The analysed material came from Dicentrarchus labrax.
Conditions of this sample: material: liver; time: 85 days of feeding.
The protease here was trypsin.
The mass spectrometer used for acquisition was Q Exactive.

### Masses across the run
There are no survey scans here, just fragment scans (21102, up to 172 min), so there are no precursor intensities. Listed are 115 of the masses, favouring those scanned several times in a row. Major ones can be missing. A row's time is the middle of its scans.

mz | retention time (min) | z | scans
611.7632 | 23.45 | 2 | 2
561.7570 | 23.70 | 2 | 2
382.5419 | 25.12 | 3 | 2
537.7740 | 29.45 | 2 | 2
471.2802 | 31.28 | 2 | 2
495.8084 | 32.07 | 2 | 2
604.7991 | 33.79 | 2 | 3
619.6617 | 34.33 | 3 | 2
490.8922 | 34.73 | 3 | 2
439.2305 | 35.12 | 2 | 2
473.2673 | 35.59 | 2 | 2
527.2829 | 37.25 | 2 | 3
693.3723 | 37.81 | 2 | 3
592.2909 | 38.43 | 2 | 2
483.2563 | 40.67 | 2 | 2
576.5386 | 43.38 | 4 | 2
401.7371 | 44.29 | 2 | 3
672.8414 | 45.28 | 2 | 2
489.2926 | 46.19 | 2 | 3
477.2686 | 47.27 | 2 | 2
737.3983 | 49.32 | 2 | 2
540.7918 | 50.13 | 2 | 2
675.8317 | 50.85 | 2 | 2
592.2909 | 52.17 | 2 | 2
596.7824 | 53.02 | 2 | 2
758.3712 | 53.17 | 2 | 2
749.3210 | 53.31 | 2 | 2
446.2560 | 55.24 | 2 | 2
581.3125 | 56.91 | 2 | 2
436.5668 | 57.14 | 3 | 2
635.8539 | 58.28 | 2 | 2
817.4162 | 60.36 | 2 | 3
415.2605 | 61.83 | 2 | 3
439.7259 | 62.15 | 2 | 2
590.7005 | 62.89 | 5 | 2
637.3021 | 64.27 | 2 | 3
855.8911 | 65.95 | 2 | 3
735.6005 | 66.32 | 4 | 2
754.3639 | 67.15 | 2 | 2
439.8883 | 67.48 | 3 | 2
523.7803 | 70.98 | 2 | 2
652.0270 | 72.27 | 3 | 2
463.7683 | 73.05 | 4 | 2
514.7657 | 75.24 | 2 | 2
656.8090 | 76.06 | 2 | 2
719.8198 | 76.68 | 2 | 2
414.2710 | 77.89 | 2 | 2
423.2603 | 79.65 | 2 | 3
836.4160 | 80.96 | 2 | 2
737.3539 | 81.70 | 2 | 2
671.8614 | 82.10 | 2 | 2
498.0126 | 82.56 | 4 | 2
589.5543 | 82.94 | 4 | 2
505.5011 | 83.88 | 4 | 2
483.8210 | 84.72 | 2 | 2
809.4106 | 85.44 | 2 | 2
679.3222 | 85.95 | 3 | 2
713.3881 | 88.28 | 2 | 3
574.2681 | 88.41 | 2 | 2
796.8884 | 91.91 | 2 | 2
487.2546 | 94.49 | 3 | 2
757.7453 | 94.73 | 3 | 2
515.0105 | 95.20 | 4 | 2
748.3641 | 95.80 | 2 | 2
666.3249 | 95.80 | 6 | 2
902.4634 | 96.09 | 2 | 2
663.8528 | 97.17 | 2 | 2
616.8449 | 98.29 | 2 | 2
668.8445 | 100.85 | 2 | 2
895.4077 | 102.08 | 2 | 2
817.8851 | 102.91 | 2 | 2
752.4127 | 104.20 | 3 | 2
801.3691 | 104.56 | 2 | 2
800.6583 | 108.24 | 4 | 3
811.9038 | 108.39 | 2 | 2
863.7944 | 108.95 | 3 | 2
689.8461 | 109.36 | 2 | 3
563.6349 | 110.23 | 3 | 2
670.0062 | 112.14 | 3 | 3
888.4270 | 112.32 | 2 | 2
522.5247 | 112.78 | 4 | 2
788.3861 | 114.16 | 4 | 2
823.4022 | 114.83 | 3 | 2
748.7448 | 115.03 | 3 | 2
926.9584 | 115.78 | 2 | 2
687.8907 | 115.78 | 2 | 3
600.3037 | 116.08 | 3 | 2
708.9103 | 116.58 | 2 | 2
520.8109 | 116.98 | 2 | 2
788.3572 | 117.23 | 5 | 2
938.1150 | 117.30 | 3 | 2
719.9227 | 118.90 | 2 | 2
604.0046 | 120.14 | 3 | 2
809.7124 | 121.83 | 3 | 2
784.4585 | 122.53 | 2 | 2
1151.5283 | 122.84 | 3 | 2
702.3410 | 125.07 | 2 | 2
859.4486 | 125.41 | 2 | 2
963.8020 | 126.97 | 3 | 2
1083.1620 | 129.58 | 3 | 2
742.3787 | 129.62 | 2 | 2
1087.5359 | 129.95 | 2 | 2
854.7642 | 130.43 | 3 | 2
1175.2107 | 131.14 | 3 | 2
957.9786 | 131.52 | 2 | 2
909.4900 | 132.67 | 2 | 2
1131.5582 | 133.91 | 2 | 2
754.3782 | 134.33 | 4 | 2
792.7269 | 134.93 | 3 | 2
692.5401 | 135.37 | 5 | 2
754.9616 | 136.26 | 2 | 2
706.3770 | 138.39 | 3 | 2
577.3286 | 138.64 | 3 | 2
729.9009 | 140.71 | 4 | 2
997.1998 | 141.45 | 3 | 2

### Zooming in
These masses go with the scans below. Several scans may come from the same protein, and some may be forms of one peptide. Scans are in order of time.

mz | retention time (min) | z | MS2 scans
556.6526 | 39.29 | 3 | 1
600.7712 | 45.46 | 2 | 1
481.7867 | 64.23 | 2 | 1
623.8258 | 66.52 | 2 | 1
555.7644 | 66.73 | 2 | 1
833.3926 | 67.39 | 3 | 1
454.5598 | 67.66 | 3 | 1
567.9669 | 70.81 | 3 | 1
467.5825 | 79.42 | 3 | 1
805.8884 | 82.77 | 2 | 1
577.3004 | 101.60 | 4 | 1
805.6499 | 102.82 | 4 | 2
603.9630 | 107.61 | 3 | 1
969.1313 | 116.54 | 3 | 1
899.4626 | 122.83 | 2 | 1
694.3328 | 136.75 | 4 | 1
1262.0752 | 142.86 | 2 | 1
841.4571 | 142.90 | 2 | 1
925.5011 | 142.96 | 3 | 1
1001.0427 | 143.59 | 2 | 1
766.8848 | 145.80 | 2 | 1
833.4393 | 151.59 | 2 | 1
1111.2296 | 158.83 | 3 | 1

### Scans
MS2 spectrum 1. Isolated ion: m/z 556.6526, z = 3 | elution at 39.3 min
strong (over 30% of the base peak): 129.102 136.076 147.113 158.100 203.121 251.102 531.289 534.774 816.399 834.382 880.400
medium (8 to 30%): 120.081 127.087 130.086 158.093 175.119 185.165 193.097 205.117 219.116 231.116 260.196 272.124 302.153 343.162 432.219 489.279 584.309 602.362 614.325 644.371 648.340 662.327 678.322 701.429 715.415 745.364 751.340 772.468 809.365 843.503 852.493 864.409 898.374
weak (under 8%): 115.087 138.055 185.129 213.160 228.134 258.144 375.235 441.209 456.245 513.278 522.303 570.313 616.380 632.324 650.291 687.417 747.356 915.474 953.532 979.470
Peak annotations: 147.11 y1 +K, 260.20 y2 +L, 852.49 y7, 531.29 b5, 644.37 b6 +I, 715.42 b7 +A, 534.77 b10^2 +THD, 584.31 b11^2 +V, 648.34 b12^2 +Q, 129.10 y1-H2O, 130.09 y1-NH3, 513.28 b5-H2O, 616.38 a6, 687.42 a7, 343.16 int(DVQ), 456.25 int(DVQL)
Candidate: RTTATIATHDVQLLK
Confidence: 99%
From: Leucine rich repeat containing 47 (lrrc47, A0A8C4E8M6)
Probably mixed in: MVAM[+15.9949]MVQER/2 at m/z 555.76, with 175.12 y1, 231.12 b2, 302.15 b3, 432.22 y3, 662.33 y5, 809.37 y6, 880.40 y7, 979.47 y8

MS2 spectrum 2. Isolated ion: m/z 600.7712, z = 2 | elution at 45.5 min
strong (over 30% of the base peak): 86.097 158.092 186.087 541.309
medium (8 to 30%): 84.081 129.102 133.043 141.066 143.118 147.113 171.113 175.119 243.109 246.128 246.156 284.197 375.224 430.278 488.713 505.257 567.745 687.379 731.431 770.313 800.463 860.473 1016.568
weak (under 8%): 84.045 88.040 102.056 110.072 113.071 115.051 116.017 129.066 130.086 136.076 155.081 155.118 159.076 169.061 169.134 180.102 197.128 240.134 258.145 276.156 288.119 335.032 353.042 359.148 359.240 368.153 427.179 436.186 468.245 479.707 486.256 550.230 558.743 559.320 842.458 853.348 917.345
Peak annotations: 147.11 y1 +K, 276.16 y2 +E, 436.19 y3 +C[+57.0215], 550.23 y4 +N, 770.31 y6 +GY, 917.35 y7 +M[+15.9949], 171.11 b2 +IG, 284.20 b3 +L, 129.10 y1-H2O, 130.09 y1-NH3, 258.15 y2-H2O, 853.35 y7-CH4SO, 143.12 a2, 84.05 imm E-H2O, 84.08 imm K-NH3, 86.10 imm L/I, 102.06 imm E, 133.04 imm C(cam), 136.08 imm Y
Candidate: IGLM[+15.9949]GYNC[+57.0215]EK
Confidence: 99%
From: Alanine--glyoxylate aminotransferase (A0A8C4EA06)
Probably mixed in: NAGVEGSLVVEK/2 at m/z 601.33, with 186.09 b2, 243.11 b3, 375.22 y3, 731.43 y7, 860.47 y8, 1016.57 y10

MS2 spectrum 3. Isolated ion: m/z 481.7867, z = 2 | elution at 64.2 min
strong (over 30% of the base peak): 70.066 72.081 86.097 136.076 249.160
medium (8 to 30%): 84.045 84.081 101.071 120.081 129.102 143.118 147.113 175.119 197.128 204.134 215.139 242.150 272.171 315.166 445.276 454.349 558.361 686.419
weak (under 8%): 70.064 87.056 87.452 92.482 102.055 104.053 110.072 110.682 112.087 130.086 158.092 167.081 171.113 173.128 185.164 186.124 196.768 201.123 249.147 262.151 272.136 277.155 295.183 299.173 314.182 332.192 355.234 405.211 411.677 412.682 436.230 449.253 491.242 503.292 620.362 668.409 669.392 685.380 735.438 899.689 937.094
Peak annotations: 147.11 y1 +K, 204.13 y2 +G, 332.19 y3 +Q, 445.28 y4 +L, 558.36 y5 +I, 686.42 y6 +Q, 277.16 b2 +YL, 405.21 b3 +Q, 129.10 y1-H2O, 130.09 y1-NH3, 186.12 y2-H2O, 314.18 y3-H2O, 315.17 y3-NH3, 669.39 y6-NH3, 249.16 a2, 242.15 int(LQ), 299.17 int(LQG), 355.23 int(LQI), 84.05 imm Q-NH3, 84.08 imm K-NH3, 86.10 imm L/I, 101.07 imm Q, 136.08 imm Y
Candidate: YLQILQGK
Confidence: 99%
From: Leucine rich repeat containing 47 (lrrc47, A0A8C4E8M6)

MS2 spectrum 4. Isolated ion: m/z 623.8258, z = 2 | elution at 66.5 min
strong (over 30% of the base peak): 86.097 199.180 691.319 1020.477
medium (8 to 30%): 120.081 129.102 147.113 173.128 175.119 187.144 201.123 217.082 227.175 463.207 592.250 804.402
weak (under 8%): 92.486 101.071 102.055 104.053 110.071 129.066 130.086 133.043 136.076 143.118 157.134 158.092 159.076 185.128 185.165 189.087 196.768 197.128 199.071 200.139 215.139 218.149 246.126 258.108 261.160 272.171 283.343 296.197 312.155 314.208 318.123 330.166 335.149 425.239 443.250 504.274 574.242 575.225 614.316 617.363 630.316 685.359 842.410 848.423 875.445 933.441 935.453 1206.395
Peak annotations: 175.12 y1 +R, 335.15 y2 +C[+57.0215], 463.21 y3 +Q, 592.25 y4 +E, 691.32 y5 +V, 804.40 y6 +I, 933.44 y7 +E, 1020.48 y8 +S, 227.18 b2 +LL, 314.21 b3 +S, 443.25 b4 +E, 158.09 y1-NH3, 318.12 y2-NH3, 574.24 y4-H2O, 575.23 y4-NH3, 296.20 b3-H2O, 425.24 b4-H2O, 199.18 a2, 173.13 int(LS-CO), 189.09 int(SE-CO), 199.07 int(SE-H2O), 201.12 int(LS), 217.08 int(SE), 258.11 int(EQ), 312.16 int(LSE-H2O), 330.17 int(LSE), 86.10 imm L/I, 101.07 imm Q, 102.06 imm E, 133.04 imm C(cam)
Candidate: LLSEIVEQC[+57.0215]R
Confidence: 99%
From: K Homology domain-containing protein (fubp3, A0A8C4DPE3)

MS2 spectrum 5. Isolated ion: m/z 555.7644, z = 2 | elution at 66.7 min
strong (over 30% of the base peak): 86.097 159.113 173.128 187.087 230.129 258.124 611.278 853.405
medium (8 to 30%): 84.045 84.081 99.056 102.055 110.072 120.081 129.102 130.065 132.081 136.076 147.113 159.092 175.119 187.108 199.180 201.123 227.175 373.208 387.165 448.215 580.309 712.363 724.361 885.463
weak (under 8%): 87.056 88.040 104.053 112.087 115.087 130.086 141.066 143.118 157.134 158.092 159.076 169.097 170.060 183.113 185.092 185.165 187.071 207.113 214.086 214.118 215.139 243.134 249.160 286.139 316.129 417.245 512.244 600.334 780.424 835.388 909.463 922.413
Peak annotations: 175.12 y1 +R, 448.22 y4 +GSE, 611.28 y5 +Y, 724.36 y6 +L, 853.41 y7 +E, 258.12 b2 +AW, 387.17 b3 +E, 158.09 y1-NH3, 835.39 y7-H2O, 230.13 a2, 215.14 int(EL-CO), 243.13 int(EL), 316.13 int(WE), 84.05 imm E-H2O, 86.10 imm L/I, 102.06 imm E, 112.09 imm R-NH3, 136.08 imm Y, 159.09 imm W
Candidate: AWELYGSER
Confidence: 99%
From: Glutathione synthetase (gss, A0A8C4F825)

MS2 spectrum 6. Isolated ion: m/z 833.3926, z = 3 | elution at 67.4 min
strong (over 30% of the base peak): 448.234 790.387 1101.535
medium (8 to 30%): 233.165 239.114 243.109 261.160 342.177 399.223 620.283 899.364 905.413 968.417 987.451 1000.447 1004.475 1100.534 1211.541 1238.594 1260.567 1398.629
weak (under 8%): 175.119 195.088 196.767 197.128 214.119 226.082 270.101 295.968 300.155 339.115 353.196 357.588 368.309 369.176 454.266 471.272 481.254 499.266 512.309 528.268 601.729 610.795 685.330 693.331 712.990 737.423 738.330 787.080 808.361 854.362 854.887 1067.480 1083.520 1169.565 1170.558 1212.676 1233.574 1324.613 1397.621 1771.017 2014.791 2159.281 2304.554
Peak annotations: 175.12 y1 +R, 448.23 y3 +IC[+57.0215], 620.28 y5 +GD, 790.39 y7 +GI, 905.41 y8 +D, 1004.48 y9 +V, 1101.54 y10 +P, 1238.59 y11 +H, 1398.63 y12 +C[+57.0215], 1000.45 y19^2, 712.99 y20^3 +H, 261.16 b2 +FL, 499.27 b4 +TH, 685.33 b6 +GE, 987.45 b10, 1100.53 b11 +L, 1260.57 b12 +C[+57.0215], 1397.62 b13 +H, 854.89 b16^2 +PVD, 1083.52 y10-H2O, 610.80 y11-H2O^2, 481.25 b4-H2O, 233.17 a2, 471.27 a4, 195.09 int(HG), 197.13 int(PV), 239.11 int(TH), 369.18 int(PVDG), 399.22 int(IGDI)
Candidate: FLTHGESSAGLC[+57.0215]HPVDGIGDIC[+57.0215]R
Confidence: 99%
From: Alanine--glyoxylate aminotransferase (A0A8C4EA06)

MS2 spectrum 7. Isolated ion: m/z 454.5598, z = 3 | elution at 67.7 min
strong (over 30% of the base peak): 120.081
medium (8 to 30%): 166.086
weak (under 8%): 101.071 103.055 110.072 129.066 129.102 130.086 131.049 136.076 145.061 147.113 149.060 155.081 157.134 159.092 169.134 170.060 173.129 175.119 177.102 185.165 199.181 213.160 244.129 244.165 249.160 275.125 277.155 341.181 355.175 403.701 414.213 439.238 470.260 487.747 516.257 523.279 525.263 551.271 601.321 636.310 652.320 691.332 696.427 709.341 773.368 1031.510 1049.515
Peak annotations: 166.09 y1 +F, 277.16 b2 +LY, 414.21 b3 +H, 551.27 b4 +H, 652.32 b5 +T, 709.34 b6 +G, 355.18 b6^2, 403.70 b7^2 +P, 1049.52 b10 +VSG, 525.26 b10^2, 691.33 b6-H2O, 487.75 b9-H2O^2, 1031.51 b10-H2O, 516.26 b10-H2O^2, 249.16 a2, 523.28 a4, 145.06 int(SG), 155.08 int(GP), 244.13 int(VSG), 275.13 int(HH), 341.18 int(GPVS), 110.07 imm H, 120.08 imm F, 136.08 imm Y
Candidate: LYHHTGPVSGFF
Confidence: 99%
From: Alanine--glyoxylate aminotransferase (A0A8C4EA06)

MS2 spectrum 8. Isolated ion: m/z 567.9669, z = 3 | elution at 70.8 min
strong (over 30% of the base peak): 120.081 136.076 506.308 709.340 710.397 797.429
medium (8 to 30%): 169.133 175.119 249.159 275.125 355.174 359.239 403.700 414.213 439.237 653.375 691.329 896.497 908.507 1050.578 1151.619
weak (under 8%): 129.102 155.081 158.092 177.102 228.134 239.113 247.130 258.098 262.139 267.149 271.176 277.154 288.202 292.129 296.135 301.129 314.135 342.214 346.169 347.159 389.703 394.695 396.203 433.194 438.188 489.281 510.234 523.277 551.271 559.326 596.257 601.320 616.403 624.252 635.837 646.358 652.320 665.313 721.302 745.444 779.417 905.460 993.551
Relative to scan 7, the neutral mass is about 340.22 Da heavier. The peaks in common include that scan's b2, b3, b4, b5, b6, b6^2 and b7^2. Shifted by that mass: scan 7's y1 to 506.31 (y4 here).
Peak annotations: 175.12 y1 +R, 288.20 y2 +L, 359.24 y3 +A, 506.31 y4 +F, 653.38 y5 +F, 710.40 y6 +G, 797.43 y7 +S, 896.50 y8 +V, 993.55 y9 +P, 1050.58 y10 +G, 1151.62 y11 +T, 277.15 b2 +LY, 414.21 b3 +H, 551.27 b4 +H, 652.32 b5 +T, 709.34 b6 +G, 355.17 b6^2, 403.70 b7^2 +P, 905.46 b8 +V, 158.09 y1-NH3, 271.18 y2-NH3, 342.21 y3-NH3, 489.28 y4-NH3, 779.42 y7-H2O, 635.84 y12-H2O^2, 396.20 b3-H2O, 691.33 b6-H2O, 346.17 b6-H2O^2, 394.70 b7-H2O^2, 249.16 a2, 523.28 a4, 155.08 int(GP), 239.11 int(HT), 247.13 int(HH-CO), 275.13 int(HH), 292.13 int(SGF), 296.14 int(HTG), 301.13 int(YH), 433.19 int(HHTG), 438.19 int(YHH), 120.08 imm F, 136.08 imm Y
Candidate: LYHHTGPVSGFFALR
Confidence: 99%
From: Alanine--glyoxylate aminotransferase (A0A8C4EA06)

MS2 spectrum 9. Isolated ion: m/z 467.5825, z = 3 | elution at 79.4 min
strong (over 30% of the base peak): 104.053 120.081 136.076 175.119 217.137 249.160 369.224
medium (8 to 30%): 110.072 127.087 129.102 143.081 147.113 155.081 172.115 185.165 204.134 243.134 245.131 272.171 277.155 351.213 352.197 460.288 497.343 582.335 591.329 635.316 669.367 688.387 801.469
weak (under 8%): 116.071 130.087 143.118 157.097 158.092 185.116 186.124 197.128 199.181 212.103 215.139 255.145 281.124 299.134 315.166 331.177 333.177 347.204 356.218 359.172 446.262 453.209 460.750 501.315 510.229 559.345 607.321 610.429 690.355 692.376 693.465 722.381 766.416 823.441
Peak annotations: 175.12 y1 +R, 272.17 y2 +P, 369.22 y3 +P, 185.12 y3^2, 582.34 y5 +NV, 669.37 y6 +S, 766.42 y7 +P, 823.44 y8 +G, 460.75 y9^2 +P, 277.16 b2 +YL, 635.32 b6, 158.09 y1-NH3, 255.15 y2-NH3, 351.21 y3-H2O, 352.20 y3-NH3, 249.16 a2, 607.32 a6, 127.09 int(GP-CO), 155.08 int(GP), 197.13 int(VP), 212.10 int(GPG), 281.12 int(PSN-H2O), 299.13 int(PSN), 359.17 int(FGPG), 453.21 int(PGPSN), 120.08 imm F, 136.08 imm Y
Candidate: YLFGPGPSNVPPR
Confidence: 99%
From: Alanine--glyoxylate aminotransferase (A0A8C4EA06)

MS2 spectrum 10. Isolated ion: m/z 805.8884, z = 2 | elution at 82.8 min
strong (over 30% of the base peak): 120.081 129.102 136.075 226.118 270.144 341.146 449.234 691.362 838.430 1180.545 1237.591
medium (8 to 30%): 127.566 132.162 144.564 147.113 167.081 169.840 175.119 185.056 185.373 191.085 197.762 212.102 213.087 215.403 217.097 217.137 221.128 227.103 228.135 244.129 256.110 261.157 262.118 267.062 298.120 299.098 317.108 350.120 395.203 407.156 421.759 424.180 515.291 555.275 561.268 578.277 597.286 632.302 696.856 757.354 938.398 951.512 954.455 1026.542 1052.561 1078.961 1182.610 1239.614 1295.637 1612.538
Peak annotations: 147.11 y1 +K, 261.16 y2 +N, 449.23 y4 +ST, 578.28 y5 +E, 691.36 y6 +L, 838.43 y7 +F, 951.51 y8 +L, 1052.56 y9 +T, 1295.64 y11 +NE, 696.86 y12^2 +P, 129.10 y1-H2O, 244.13 y2-NH3, 298.12 b3-H2O, 191.09 a2, 341.15 int(PNE), 555.28 int(PNETL), 120.08 imm F
Candidate: MSPNETLFLESTNK
Confidence: 99%
From: Ras-related GTP-binding protein (rragca, A0A8C4E840)

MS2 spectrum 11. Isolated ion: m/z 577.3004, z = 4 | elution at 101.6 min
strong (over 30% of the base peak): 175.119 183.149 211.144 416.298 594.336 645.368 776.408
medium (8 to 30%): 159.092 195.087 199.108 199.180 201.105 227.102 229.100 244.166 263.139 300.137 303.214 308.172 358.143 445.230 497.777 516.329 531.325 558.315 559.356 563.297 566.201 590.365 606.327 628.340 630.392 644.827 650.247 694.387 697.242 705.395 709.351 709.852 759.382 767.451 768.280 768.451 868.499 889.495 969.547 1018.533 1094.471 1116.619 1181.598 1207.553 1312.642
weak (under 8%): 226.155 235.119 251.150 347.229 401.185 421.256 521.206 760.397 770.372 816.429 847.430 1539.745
Peak annotations: 175.12 y1 +R, 303.21 y2 +K, 416.30 y3 +I, 531.33 y4 +D, 645.37 y5 +N, 776.41 y6 +M, 889.50 y7 +I, 1018.53 y8 +E, 1181.60 y9 +Y, 1312.64 y10 +M, 211.14 b2 +PI, 768.45 b7, 497.78 b9^2 +PE, 563.30 b10^2 +M, 644.83 b11^2 +Y, 709.35 b12^2 +E, 628.34 y5-NH3, 759.38 y6-NH3, 183.15 a2, 195.09 int(GH), 199.11 int(PE-CO), 227.10 int(PE), 235.12 int(HP), 251.15 int(HL), 308.17 int(IGH), 358.14 int(PEM), 421.26 int(IIGH), 445.23 int(GHLH), 521.21 int(PEMY), 650.25 int(PEMYE), 709.85 b12^2+i
Candidate: PIIGHLHPEMYEIMNDIKR
Confidence: 99%
From: Alanine--glyoxylate aminotransferase (A0A8C4EA06)

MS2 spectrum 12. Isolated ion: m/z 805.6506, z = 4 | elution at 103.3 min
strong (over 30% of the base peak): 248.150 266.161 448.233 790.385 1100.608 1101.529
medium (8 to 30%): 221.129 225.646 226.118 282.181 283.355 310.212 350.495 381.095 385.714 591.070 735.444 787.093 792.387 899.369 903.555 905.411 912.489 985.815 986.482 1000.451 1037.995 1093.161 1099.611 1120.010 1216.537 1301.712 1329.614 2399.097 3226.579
Compared with scan 6, this peptide measures about 721.42 Da heavier. The peaks in common include that scan's y3, y7, y8, y10 and y19^2.
Peak annotations: 448.23 y3 +IC[+57.0215]R, 790.39 y7, 905.41 y8 +D, 1101.53 y10 +PV, 1000.45 y19^2, 266.16 b2 +HK, 248.15 b2-H2O, 310.21 int(PVL)
Candidate: HKPVLFFLTHGESSAGLC[+57.0215]HPVDGIGDIC[+57.0215]R
Confidence: 60%
From: Alanine--glyoxylate aminotransferase (A0A8C4EA06), if the peptide is right

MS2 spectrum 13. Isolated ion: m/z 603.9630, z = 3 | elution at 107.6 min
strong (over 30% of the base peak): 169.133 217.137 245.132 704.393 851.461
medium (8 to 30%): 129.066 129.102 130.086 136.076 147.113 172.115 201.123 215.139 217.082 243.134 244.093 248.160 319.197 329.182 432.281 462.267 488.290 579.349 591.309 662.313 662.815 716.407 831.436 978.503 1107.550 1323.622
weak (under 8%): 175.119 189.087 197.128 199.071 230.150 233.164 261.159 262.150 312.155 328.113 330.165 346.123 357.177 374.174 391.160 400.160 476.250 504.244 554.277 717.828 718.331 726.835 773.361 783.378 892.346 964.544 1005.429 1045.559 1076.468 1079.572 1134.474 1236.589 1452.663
Peak annotations: 147.11 y1 +K, 248.16 y2 +T, 319.20 y3 +A, 432.28 y4 +L, 579.35 y5 +F, 716.41 y6 +H, 831.44 y7 +D, 978.50 y8 +F, 1107.55 y9 +E, 554.28 y9^2, 1236.59 y10 +E, 1323.62 y11 +S, 662.31 y11^2, 1452.66 y12 +E, 726.84 y12^2, 783.38 y13^2 +L, 245.13 b2 +IM, 129.10 y1-H2O, 130.09 y1-NH3, 230.15 y2-H2O, 717.83 y12-H2O^2, 1076.47 b9-H2O, 217.14 a2, 312.16 int(LES-H2O), 328.11 int(ESE-H2O), 330.17 int(LES), 346.12 int(ESE), 374.17 int(MLE), 400.16 int(FDH), 662.82 y11^2+i, 718.33 y12-H2O^2+i
Candidate: IMLESEEFDHFLATK
Confidence: 99%
From: 2-oxoadipate dehydrogenase complex component E1 (A0A8C4IHJ2)

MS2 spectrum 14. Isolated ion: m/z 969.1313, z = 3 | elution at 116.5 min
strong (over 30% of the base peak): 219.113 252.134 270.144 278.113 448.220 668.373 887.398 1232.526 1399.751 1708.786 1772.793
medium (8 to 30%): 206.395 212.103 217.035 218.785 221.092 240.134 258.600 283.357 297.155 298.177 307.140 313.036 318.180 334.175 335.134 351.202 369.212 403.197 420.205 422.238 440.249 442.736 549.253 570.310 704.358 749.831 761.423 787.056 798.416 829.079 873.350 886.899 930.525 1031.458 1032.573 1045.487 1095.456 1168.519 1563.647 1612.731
Peak annotations: no assignments
Candidate: no peptide assigned

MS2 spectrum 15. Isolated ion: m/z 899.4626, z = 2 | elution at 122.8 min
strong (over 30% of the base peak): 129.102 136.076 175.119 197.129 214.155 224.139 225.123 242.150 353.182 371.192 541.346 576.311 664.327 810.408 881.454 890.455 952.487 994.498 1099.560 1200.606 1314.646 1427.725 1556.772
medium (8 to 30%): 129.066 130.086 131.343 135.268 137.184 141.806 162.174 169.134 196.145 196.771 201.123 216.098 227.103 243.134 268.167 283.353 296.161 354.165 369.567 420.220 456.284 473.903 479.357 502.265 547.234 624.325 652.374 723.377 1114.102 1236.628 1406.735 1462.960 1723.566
Peak annotations: 175.12 y1 +R, 576.31 y6, 723.38 y7 +F, 810.41 y8 +S, 881.45 y9 +A, 952.49 y10 +A, 1099.56 y11 +F, 1200.61 y12 +T, 1314.65 y13 +N, 1427.73 y14 +I, 1556.77 y15 +E, 242.15 b2 +QI, 371.19 b3 +E, 502.27 y5-NH3, 224.14 b2-H2O, 225.12 b2-NH3, 353.18 b3-H2O, 354.17 b3-NH3, 214.16 a2, 890.46 prec-H2O^2, 201.12 int(LS), 216.10 int(NT), 243.13 int(IE)
Candidate: QIEINTFAASFGGLSSR
Confidence: 99%
From: Glutathione synthetase (gss, A0A8C4F825)

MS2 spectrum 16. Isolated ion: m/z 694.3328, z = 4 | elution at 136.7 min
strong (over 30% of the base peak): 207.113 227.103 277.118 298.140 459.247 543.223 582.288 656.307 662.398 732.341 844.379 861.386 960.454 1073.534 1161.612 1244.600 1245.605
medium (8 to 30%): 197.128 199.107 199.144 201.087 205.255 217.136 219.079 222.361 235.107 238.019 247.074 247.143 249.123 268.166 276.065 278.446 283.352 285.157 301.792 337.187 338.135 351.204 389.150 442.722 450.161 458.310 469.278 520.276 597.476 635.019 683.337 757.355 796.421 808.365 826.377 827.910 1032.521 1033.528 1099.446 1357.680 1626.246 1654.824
Peak annotations: 459.25 y3 +FHR, 732.34 y6 +GTD, 861.39 y7 +E, 960.45 y8 +V, 1073.53 y9 +L, 1244.60 y11 +GN, 1357.68 y12 +L, 1654.82 y15 +PEA, 827.91 y15^2, 389.15 b3 +IC[+57.0215]D, 543.22 b5 +PG, 656.31 b6 +L, 757.36 b7 +T, 844.38 b8 +S, 826.38 b8-H2O, 268.17 int(PGL), 285.16 int(LGN), 298.14 int(PEA), 582.29 int(PEALGN), 1245.61 y11+i
Candidate: IC[+57.0215]DPGLTSFEPEALGNLVEGTDFHR
Confidence: 99%
From: calcium/calmodulin-dependent protein kinase (camk2d1, A0A8C4HNH2)

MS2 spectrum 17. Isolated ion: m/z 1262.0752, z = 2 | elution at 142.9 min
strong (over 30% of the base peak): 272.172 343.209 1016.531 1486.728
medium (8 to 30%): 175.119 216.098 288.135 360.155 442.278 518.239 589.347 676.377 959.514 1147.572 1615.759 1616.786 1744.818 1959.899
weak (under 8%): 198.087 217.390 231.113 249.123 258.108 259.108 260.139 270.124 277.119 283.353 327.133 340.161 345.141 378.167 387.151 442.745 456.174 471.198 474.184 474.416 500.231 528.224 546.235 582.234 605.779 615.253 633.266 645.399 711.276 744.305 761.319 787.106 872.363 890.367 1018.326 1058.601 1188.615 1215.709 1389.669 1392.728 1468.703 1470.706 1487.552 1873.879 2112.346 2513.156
Peak annotations: 175.12 y1 +R, 272.17 y2 +P, 343.21 y3 +A, 442.28 y4 +V, 589.35 y5 +F, 676.38 y6 +S, 959.51 y8 +PW, 1016.53 y9 +G, 1147.57 y10 +M, 1389.67 y12 +QN, 1486.73 y13 +P, 1615.76 y14 +E, 1744.82 y15 +E, 1959.90 y17 +SQ, 277.12 b2 +EF, 378.17 b3 +T, 259.11 b2-H2O, 360.16 b3-H2O, 546.24 b4-H2O, 633.27 b5-H2O, 761.32 b6-H2O, 890.37 b7-H2O, 249.12 a2, 198.09 int(SQ-H2O), 216.10 int(SQ), 258.11 int(QE), 260.14 int(TW-CO), 270.12 int(TW-H2O), 288.14 int(TW), 327.13 int(SQE-H2O), 340.16 int(PQN), 345.14 int(SQE), 387.15 int(QEE), 474.18 int(SQEE), 518.24 int(PWSF), 528.22 int(PQNMG)
Candidate: EFTWSQEEPQNMGPWSFVAPR
Confidence: 99%
From: 2-oxoadipate dehydrogenase complex component E1 (A0A8C4IHJ2)

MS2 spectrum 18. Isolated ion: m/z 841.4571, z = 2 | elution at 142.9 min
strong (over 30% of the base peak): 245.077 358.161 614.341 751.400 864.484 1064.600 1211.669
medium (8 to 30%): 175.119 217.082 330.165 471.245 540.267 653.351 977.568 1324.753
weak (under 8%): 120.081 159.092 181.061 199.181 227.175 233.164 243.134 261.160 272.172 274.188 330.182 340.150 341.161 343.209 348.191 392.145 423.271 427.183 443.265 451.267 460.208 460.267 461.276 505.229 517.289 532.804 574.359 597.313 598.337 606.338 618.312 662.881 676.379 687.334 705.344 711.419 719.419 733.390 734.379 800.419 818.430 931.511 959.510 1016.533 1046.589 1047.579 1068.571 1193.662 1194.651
Peak annotations: no assignments
Candidate: no confident match

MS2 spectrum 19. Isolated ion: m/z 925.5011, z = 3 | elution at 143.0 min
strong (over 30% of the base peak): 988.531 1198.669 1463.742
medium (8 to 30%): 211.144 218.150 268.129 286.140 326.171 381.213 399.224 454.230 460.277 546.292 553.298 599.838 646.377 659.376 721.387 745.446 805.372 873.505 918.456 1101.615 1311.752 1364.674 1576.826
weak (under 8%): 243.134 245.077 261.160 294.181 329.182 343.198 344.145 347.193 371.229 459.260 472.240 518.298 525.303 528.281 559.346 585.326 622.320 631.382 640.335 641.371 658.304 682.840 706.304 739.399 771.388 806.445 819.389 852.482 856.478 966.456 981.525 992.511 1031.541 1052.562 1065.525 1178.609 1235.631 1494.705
Peak annotations: 218.15 y2 +AK, 347.19 y3 +E, 460.28 y4 +L, 559.35 y5 +V, 646.38 y6 +S, 745.45 y7 +V, 873.51 y8 +Q, 988.53 y9 +D, 1101.62 y10 +L, 1198.67 y11 +P, 599.84 y11^2, 1311.75 y12 +I, 286.14 b3 +SPT, 399.22 b4 +L, 546.29 b5 +F, 659.38 b6 +I, 806.45 b7 +F, 992.51 b9 +GE, 1235.63 b11 +KD, 1364.67 b12 +E, 682.84 b12^2, 1463.74 b13 +V, 1576.83 b14 +I, 329.18 y3-H2O, 856.48 y8-NH3, 268.13 b3-H2O, 381.21 b4-H2O, 528.28 b5-H2O, 641.37 b6-H2O, 371.23 a4, 518.30 a5, 631.38 a6, 211.14 int(IP), 243.13 int(LE), 245.08 int(DE), 261.16 int(LF), 326.17 int(PLD), 344.15 int(DEV), 454.23 int(PLDQ), 459.26 int(PTLF), 472.24 int(KDEV), 553.30 int(PLDQV), 640.34 int(PLDQVS)
Candidate: SPTLFIFGEKDEVIPLDQVSVLEAK
Confidence: 99%
From: Carboxymethylenebutenolidase homolog (A0A8C4I0F4)

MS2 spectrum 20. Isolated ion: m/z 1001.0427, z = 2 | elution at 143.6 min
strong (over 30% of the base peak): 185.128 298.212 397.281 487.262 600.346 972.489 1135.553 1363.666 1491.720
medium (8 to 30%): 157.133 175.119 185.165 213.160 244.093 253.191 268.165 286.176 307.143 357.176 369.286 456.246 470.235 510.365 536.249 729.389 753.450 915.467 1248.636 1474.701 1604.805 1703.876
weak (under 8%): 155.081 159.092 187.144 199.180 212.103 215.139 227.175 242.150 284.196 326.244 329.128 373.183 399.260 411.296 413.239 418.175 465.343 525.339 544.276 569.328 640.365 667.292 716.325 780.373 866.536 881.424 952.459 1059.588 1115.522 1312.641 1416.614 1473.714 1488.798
Peak annotations: 175.12 y1 +R, 487.26 y4 +PNT, 600.35 y5 +L, 729.39 y6 +E, 915.47 y7 +W, 972.49 y8 +G, 1135.55 y9 +Y, 1248.64 y10 +I, 1363.67 y11 +D, 1491.72 y12 +Q, 1604.81 y13 +I, 1703.88 y14 +V, 185.13 b2 +AI, 298.21 b3 +I, 397.28 b4 +V, 510.37 b5 +I, 753.45 b7 +QD, 866.54 b8 +I, 373.18 y3-NH3, 470.24 y4-NH3, 1473.71 y12-H2O, 1474.70 y12-NH3, 157.13 a2, 369.29 a4, 185.17 int(IV-CO), 199.18 int(II-CO), 212.10 int(PN), 213.16 int(IV), 227.18 int(II), 242.15 int(IQ), 244.09 int(QD), 326.24 int(IIV), 357.18 int(IQD), 456.25 int(VIQD), 159.09 imm W
Candidate: AIIVIQDIYGWELPNTR
Confidence: 99%
From: Carboxymethylenebutenolidase homolog (A0A8C4I0F4)

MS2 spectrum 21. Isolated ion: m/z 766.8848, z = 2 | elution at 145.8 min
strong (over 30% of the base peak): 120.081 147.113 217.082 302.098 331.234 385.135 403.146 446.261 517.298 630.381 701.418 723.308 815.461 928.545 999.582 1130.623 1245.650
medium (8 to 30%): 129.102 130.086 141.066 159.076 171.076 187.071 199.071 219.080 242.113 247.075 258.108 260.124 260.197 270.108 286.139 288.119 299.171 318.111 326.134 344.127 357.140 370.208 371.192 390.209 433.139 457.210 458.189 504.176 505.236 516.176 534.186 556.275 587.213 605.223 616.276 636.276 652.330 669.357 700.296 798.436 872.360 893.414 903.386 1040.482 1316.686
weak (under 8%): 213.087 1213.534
Peak annotations: 147.11 y1 +K, 260.20 y2 +L, 331.23 y3 +A, 446.26 y4 +D, 517.30 y5 +A, 630.38 y6 +L, 701.42 y7 +A, 815.46 y8 +N, 928.55 y9 +L, 999.58 y10 +A, 1130.62 y11 +M, 1245.65 y12 +D, 1316.69 y13 +A, 217.08 b2 +TN[+0.9840], 288.12 b3 +A, 403.15 b4 +D, 534.19 b5 +M, 605.22 b6 +A, 903.39 b9 +LNA, 129.10 y1-H2O, 130.09 y1-NH3, 798.44 y8-NH3, 199.07 b2-H2O, 270.11 b3-H2O, 385.14 b4-H2O, 516.18 b5-H2O, 587.21 b6-H2O, 700.30 b7-H2O, 260.12 a3, 159.08 int(N[+0.9840]A-CO), 187.07 int(N[+0.9840]A), 219.08 int(DM-CO), 247.08 int(DM), 258.11 int(ADA), 299.17 int(ALN), 302.10 int(N[+0.9840]AD), 318.11 int(ADM), 370.21 int(ALNA), 371.19 int(ALAD), 433.14 int(N[+0.9840]ADM)
Candidate: TN[+0.9840]ADMALNALADALK
Confidence: 98%
From: Alanine--glyoxylate aminotransferase (A0A8C4EA06)

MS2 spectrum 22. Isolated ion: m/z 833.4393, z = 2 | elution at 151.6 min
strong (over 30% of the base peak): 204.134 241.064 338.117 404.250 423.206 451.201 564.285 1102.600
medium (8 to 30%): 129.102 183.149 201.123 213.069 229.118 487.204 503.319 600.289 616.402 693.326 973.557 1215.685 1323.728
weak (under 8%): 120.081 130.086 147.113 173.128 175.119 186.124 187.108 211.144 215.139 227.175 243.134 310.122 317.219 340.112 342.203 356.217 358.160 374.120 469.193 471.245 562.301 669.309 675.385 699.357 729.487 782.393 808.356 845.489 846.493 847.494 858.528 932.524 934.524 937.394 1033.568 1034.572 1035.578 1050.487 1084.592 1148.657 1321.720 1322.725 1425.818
Peak annotations: no assignments
Candidate: not identified

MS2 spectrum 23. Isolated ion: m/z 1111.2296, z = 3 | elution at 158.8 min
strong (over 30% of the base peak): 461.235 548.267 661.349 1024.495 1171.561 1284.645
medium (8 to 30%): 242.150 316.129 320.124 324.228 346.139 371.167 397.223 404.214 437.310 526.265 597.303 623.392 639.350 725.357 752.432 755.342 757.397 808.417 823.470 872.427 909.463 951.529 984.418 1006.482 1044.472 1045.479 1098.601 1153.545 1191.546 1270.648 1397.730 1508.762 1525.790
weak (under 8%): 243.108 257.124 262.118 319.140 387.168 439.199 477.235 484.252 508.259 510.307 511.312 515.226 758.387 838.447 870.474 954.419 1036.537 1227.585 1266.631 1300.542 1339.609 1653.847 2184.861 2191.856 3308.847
Peak annotations: 404.21 y4, 461.24 y5 +G, 548.27 y6 +S, 661.35 y7 +I, 808.42 y8 +F, 909.46 y9 +T, 1024.50 y10 +D, 1171.56 y11 +F, 1284.65 y12 +I, 1397.73 y13 +I, 1525.79 y14 +Q, 1653.85 y16 +GA, 324.23 b3 +LLP, 437.31 b4 +I, 623.39 b5 +W, 752.43 b6 +E, 823.47 b7 +A, 951.53 b8 +Q, 1098.60 b9 +F, 1270.65 b11 +GD, 1006.48 y10-H2O, 1153.55 y11-H2O, 1266.63 y12-H2O, 1508.76 y14-NH3, 242.15 int(QI), 243.11 int(NGA), 257.12 int(GAQ), 262.12 int(FN), 316.13 int(WE), 319.14 int(FNG), 320.12 int(FGD), 371.17 int(NGAQ), 387.17 int(WEA), 397.22 int(PIW), 477.24 int(IFDT), 510.31 int(LPIW), 515.23 int(WEAQ), 526.27 int(PIWE), 597.30 int(PIWEA), 725.36 int(PIWEAQ)
Candidate: LLPIWEAQFGDFFNGAQIIFDTFISGGEAK
Confidence: 99%
From: 2-oxoadipate dehydrogenase complex component E1 (A0A8C4IHJ2)

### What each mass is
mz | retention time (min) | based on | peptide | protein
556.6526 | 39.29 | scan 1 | RTTATIATHDVQLLK | lrrc47
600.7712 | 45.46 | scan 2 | IGLM[+15.9949]GYNC[+57.0215]EK | Alanine--glyoxylate aminotransferase (A0A8C4EA06)
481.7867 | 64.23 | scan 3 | YLQILQGK | lrrc47
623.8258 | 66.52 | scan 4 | LLSEIVEQC[+57.0215]R | fubp3
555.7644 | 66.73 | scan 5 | AWELYGSER | gss
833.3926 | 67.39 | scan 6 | FLTHGESSAGLC[+57.0215]HPVDGIGDIC[+57.0215]R | Alanine--glyoxylate aminotransferase (A0A8C4EA06)
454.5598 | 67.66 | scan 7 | LYHHTGPVSGFF | Alanine--glyoxylate aminotransferase (A0A8C4EA06)
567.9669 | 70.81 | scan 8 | LYHHTGPVSGFFALR | Alanine--glyoxylate aminotransferase (A0A8C4EA06)
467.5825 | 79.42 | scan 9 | YLFGPGPSNVPPR | Alanine--glyoxylate aminotransferase (A0A8C4EA06)
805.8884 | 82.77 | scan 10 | MSPNETLFLESTNK | rragca
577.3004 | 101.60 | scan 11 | PIIGHLHPEMYEIMNDIKR | Alanine--glyoxylate aminotransferase (A0A8C4EA06)
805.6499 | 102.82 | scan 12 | HKPVLFFLTHGESSAGLC[+57.0215]HPVDGIGDIC[+57.0215]R (uncertain) | Alanine--glyoxylate aminotransferase (A0A8C4EA06), if the peptide is right
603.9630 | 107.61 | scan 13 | IMLESEEFDHFLATK | 2-oxoadipate dehydrogenase complex component E1 (A0A8C4IHJ2)
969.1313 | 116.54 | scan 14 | unassigned | -
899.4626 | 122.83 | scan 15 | QIEINTFAASFGGLSSR | gss
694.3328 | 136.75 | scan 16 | IC[+57.0215]DPGLTSFEPEALGNLVEGTDFHR | camk2d1
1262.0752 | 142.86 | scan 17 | EFTWSQEEPQNMGPWSFVAPR | 2-oxoadipate dehydrogenase complex component E1 (A0A8C4IHJ2)
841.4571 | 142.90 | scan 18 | unassigned | -
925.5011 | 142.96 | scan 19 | SPTLFIFGEKDEVIPLDQVSVLEAK | Carboxymethylenebutenolidase homolog (A0A8C4I0F4)
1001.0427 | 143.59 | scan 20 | AIIVIQDIYGWELPNTR | Carboxymethylenebutenolidase homolog (A0A8C4I0F4)
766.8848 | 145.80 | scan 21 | TN[+0.9840]ADMALNALADALK | Alanine--glyoxylate aminotransferase (A0A8C4EA06)
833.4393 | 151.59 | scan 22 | unassigned | -
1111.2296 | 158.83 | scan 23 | LLPIWEAQFGDFFNGAQIIFDTFISGGEAK | 2-oxoadipate dehydrogenase complex component E1 (A0A8C4IHJ2)

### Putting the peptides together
- Scans 1 and 3: 2 peptides of Leucine rich repeat containing 47 (lrrc47, A0A8C4E8M6). These scans cover residues 410-424 and 478-485 of its 609 residues.
- Scans 2, 6, 7, 8, 9, 11 and 21: 7 peptides of Alanine--glyoxylate aminotransferase (A0A8C4EA06). These scans cover residues 61-73, 81-99, 189-211, 297-311 and 399-423 of its 430 residues. Scan 12 may belong here too.
- Scans 5 and 15: 2 peptides of Glutathione synthetase (gss, A0A8C4F825). These scans cover residues 145-161 and 198-206 of its 478 residues.
- Scans 13, 17 and 23: 3 peptides of 2-oxoadipate dehydrogenase complex component E1 (A0A8C4IHJ2). These scans cover residues 176-190, 664-693 and 864-884 of its 925 residues.
- Scans 19 and 20: 2 peptides of Carboxymethylenebutenolidase homolog (A0A8C4I0F4). These scans cover residues 44-60 and 169-193 of its 299 residues.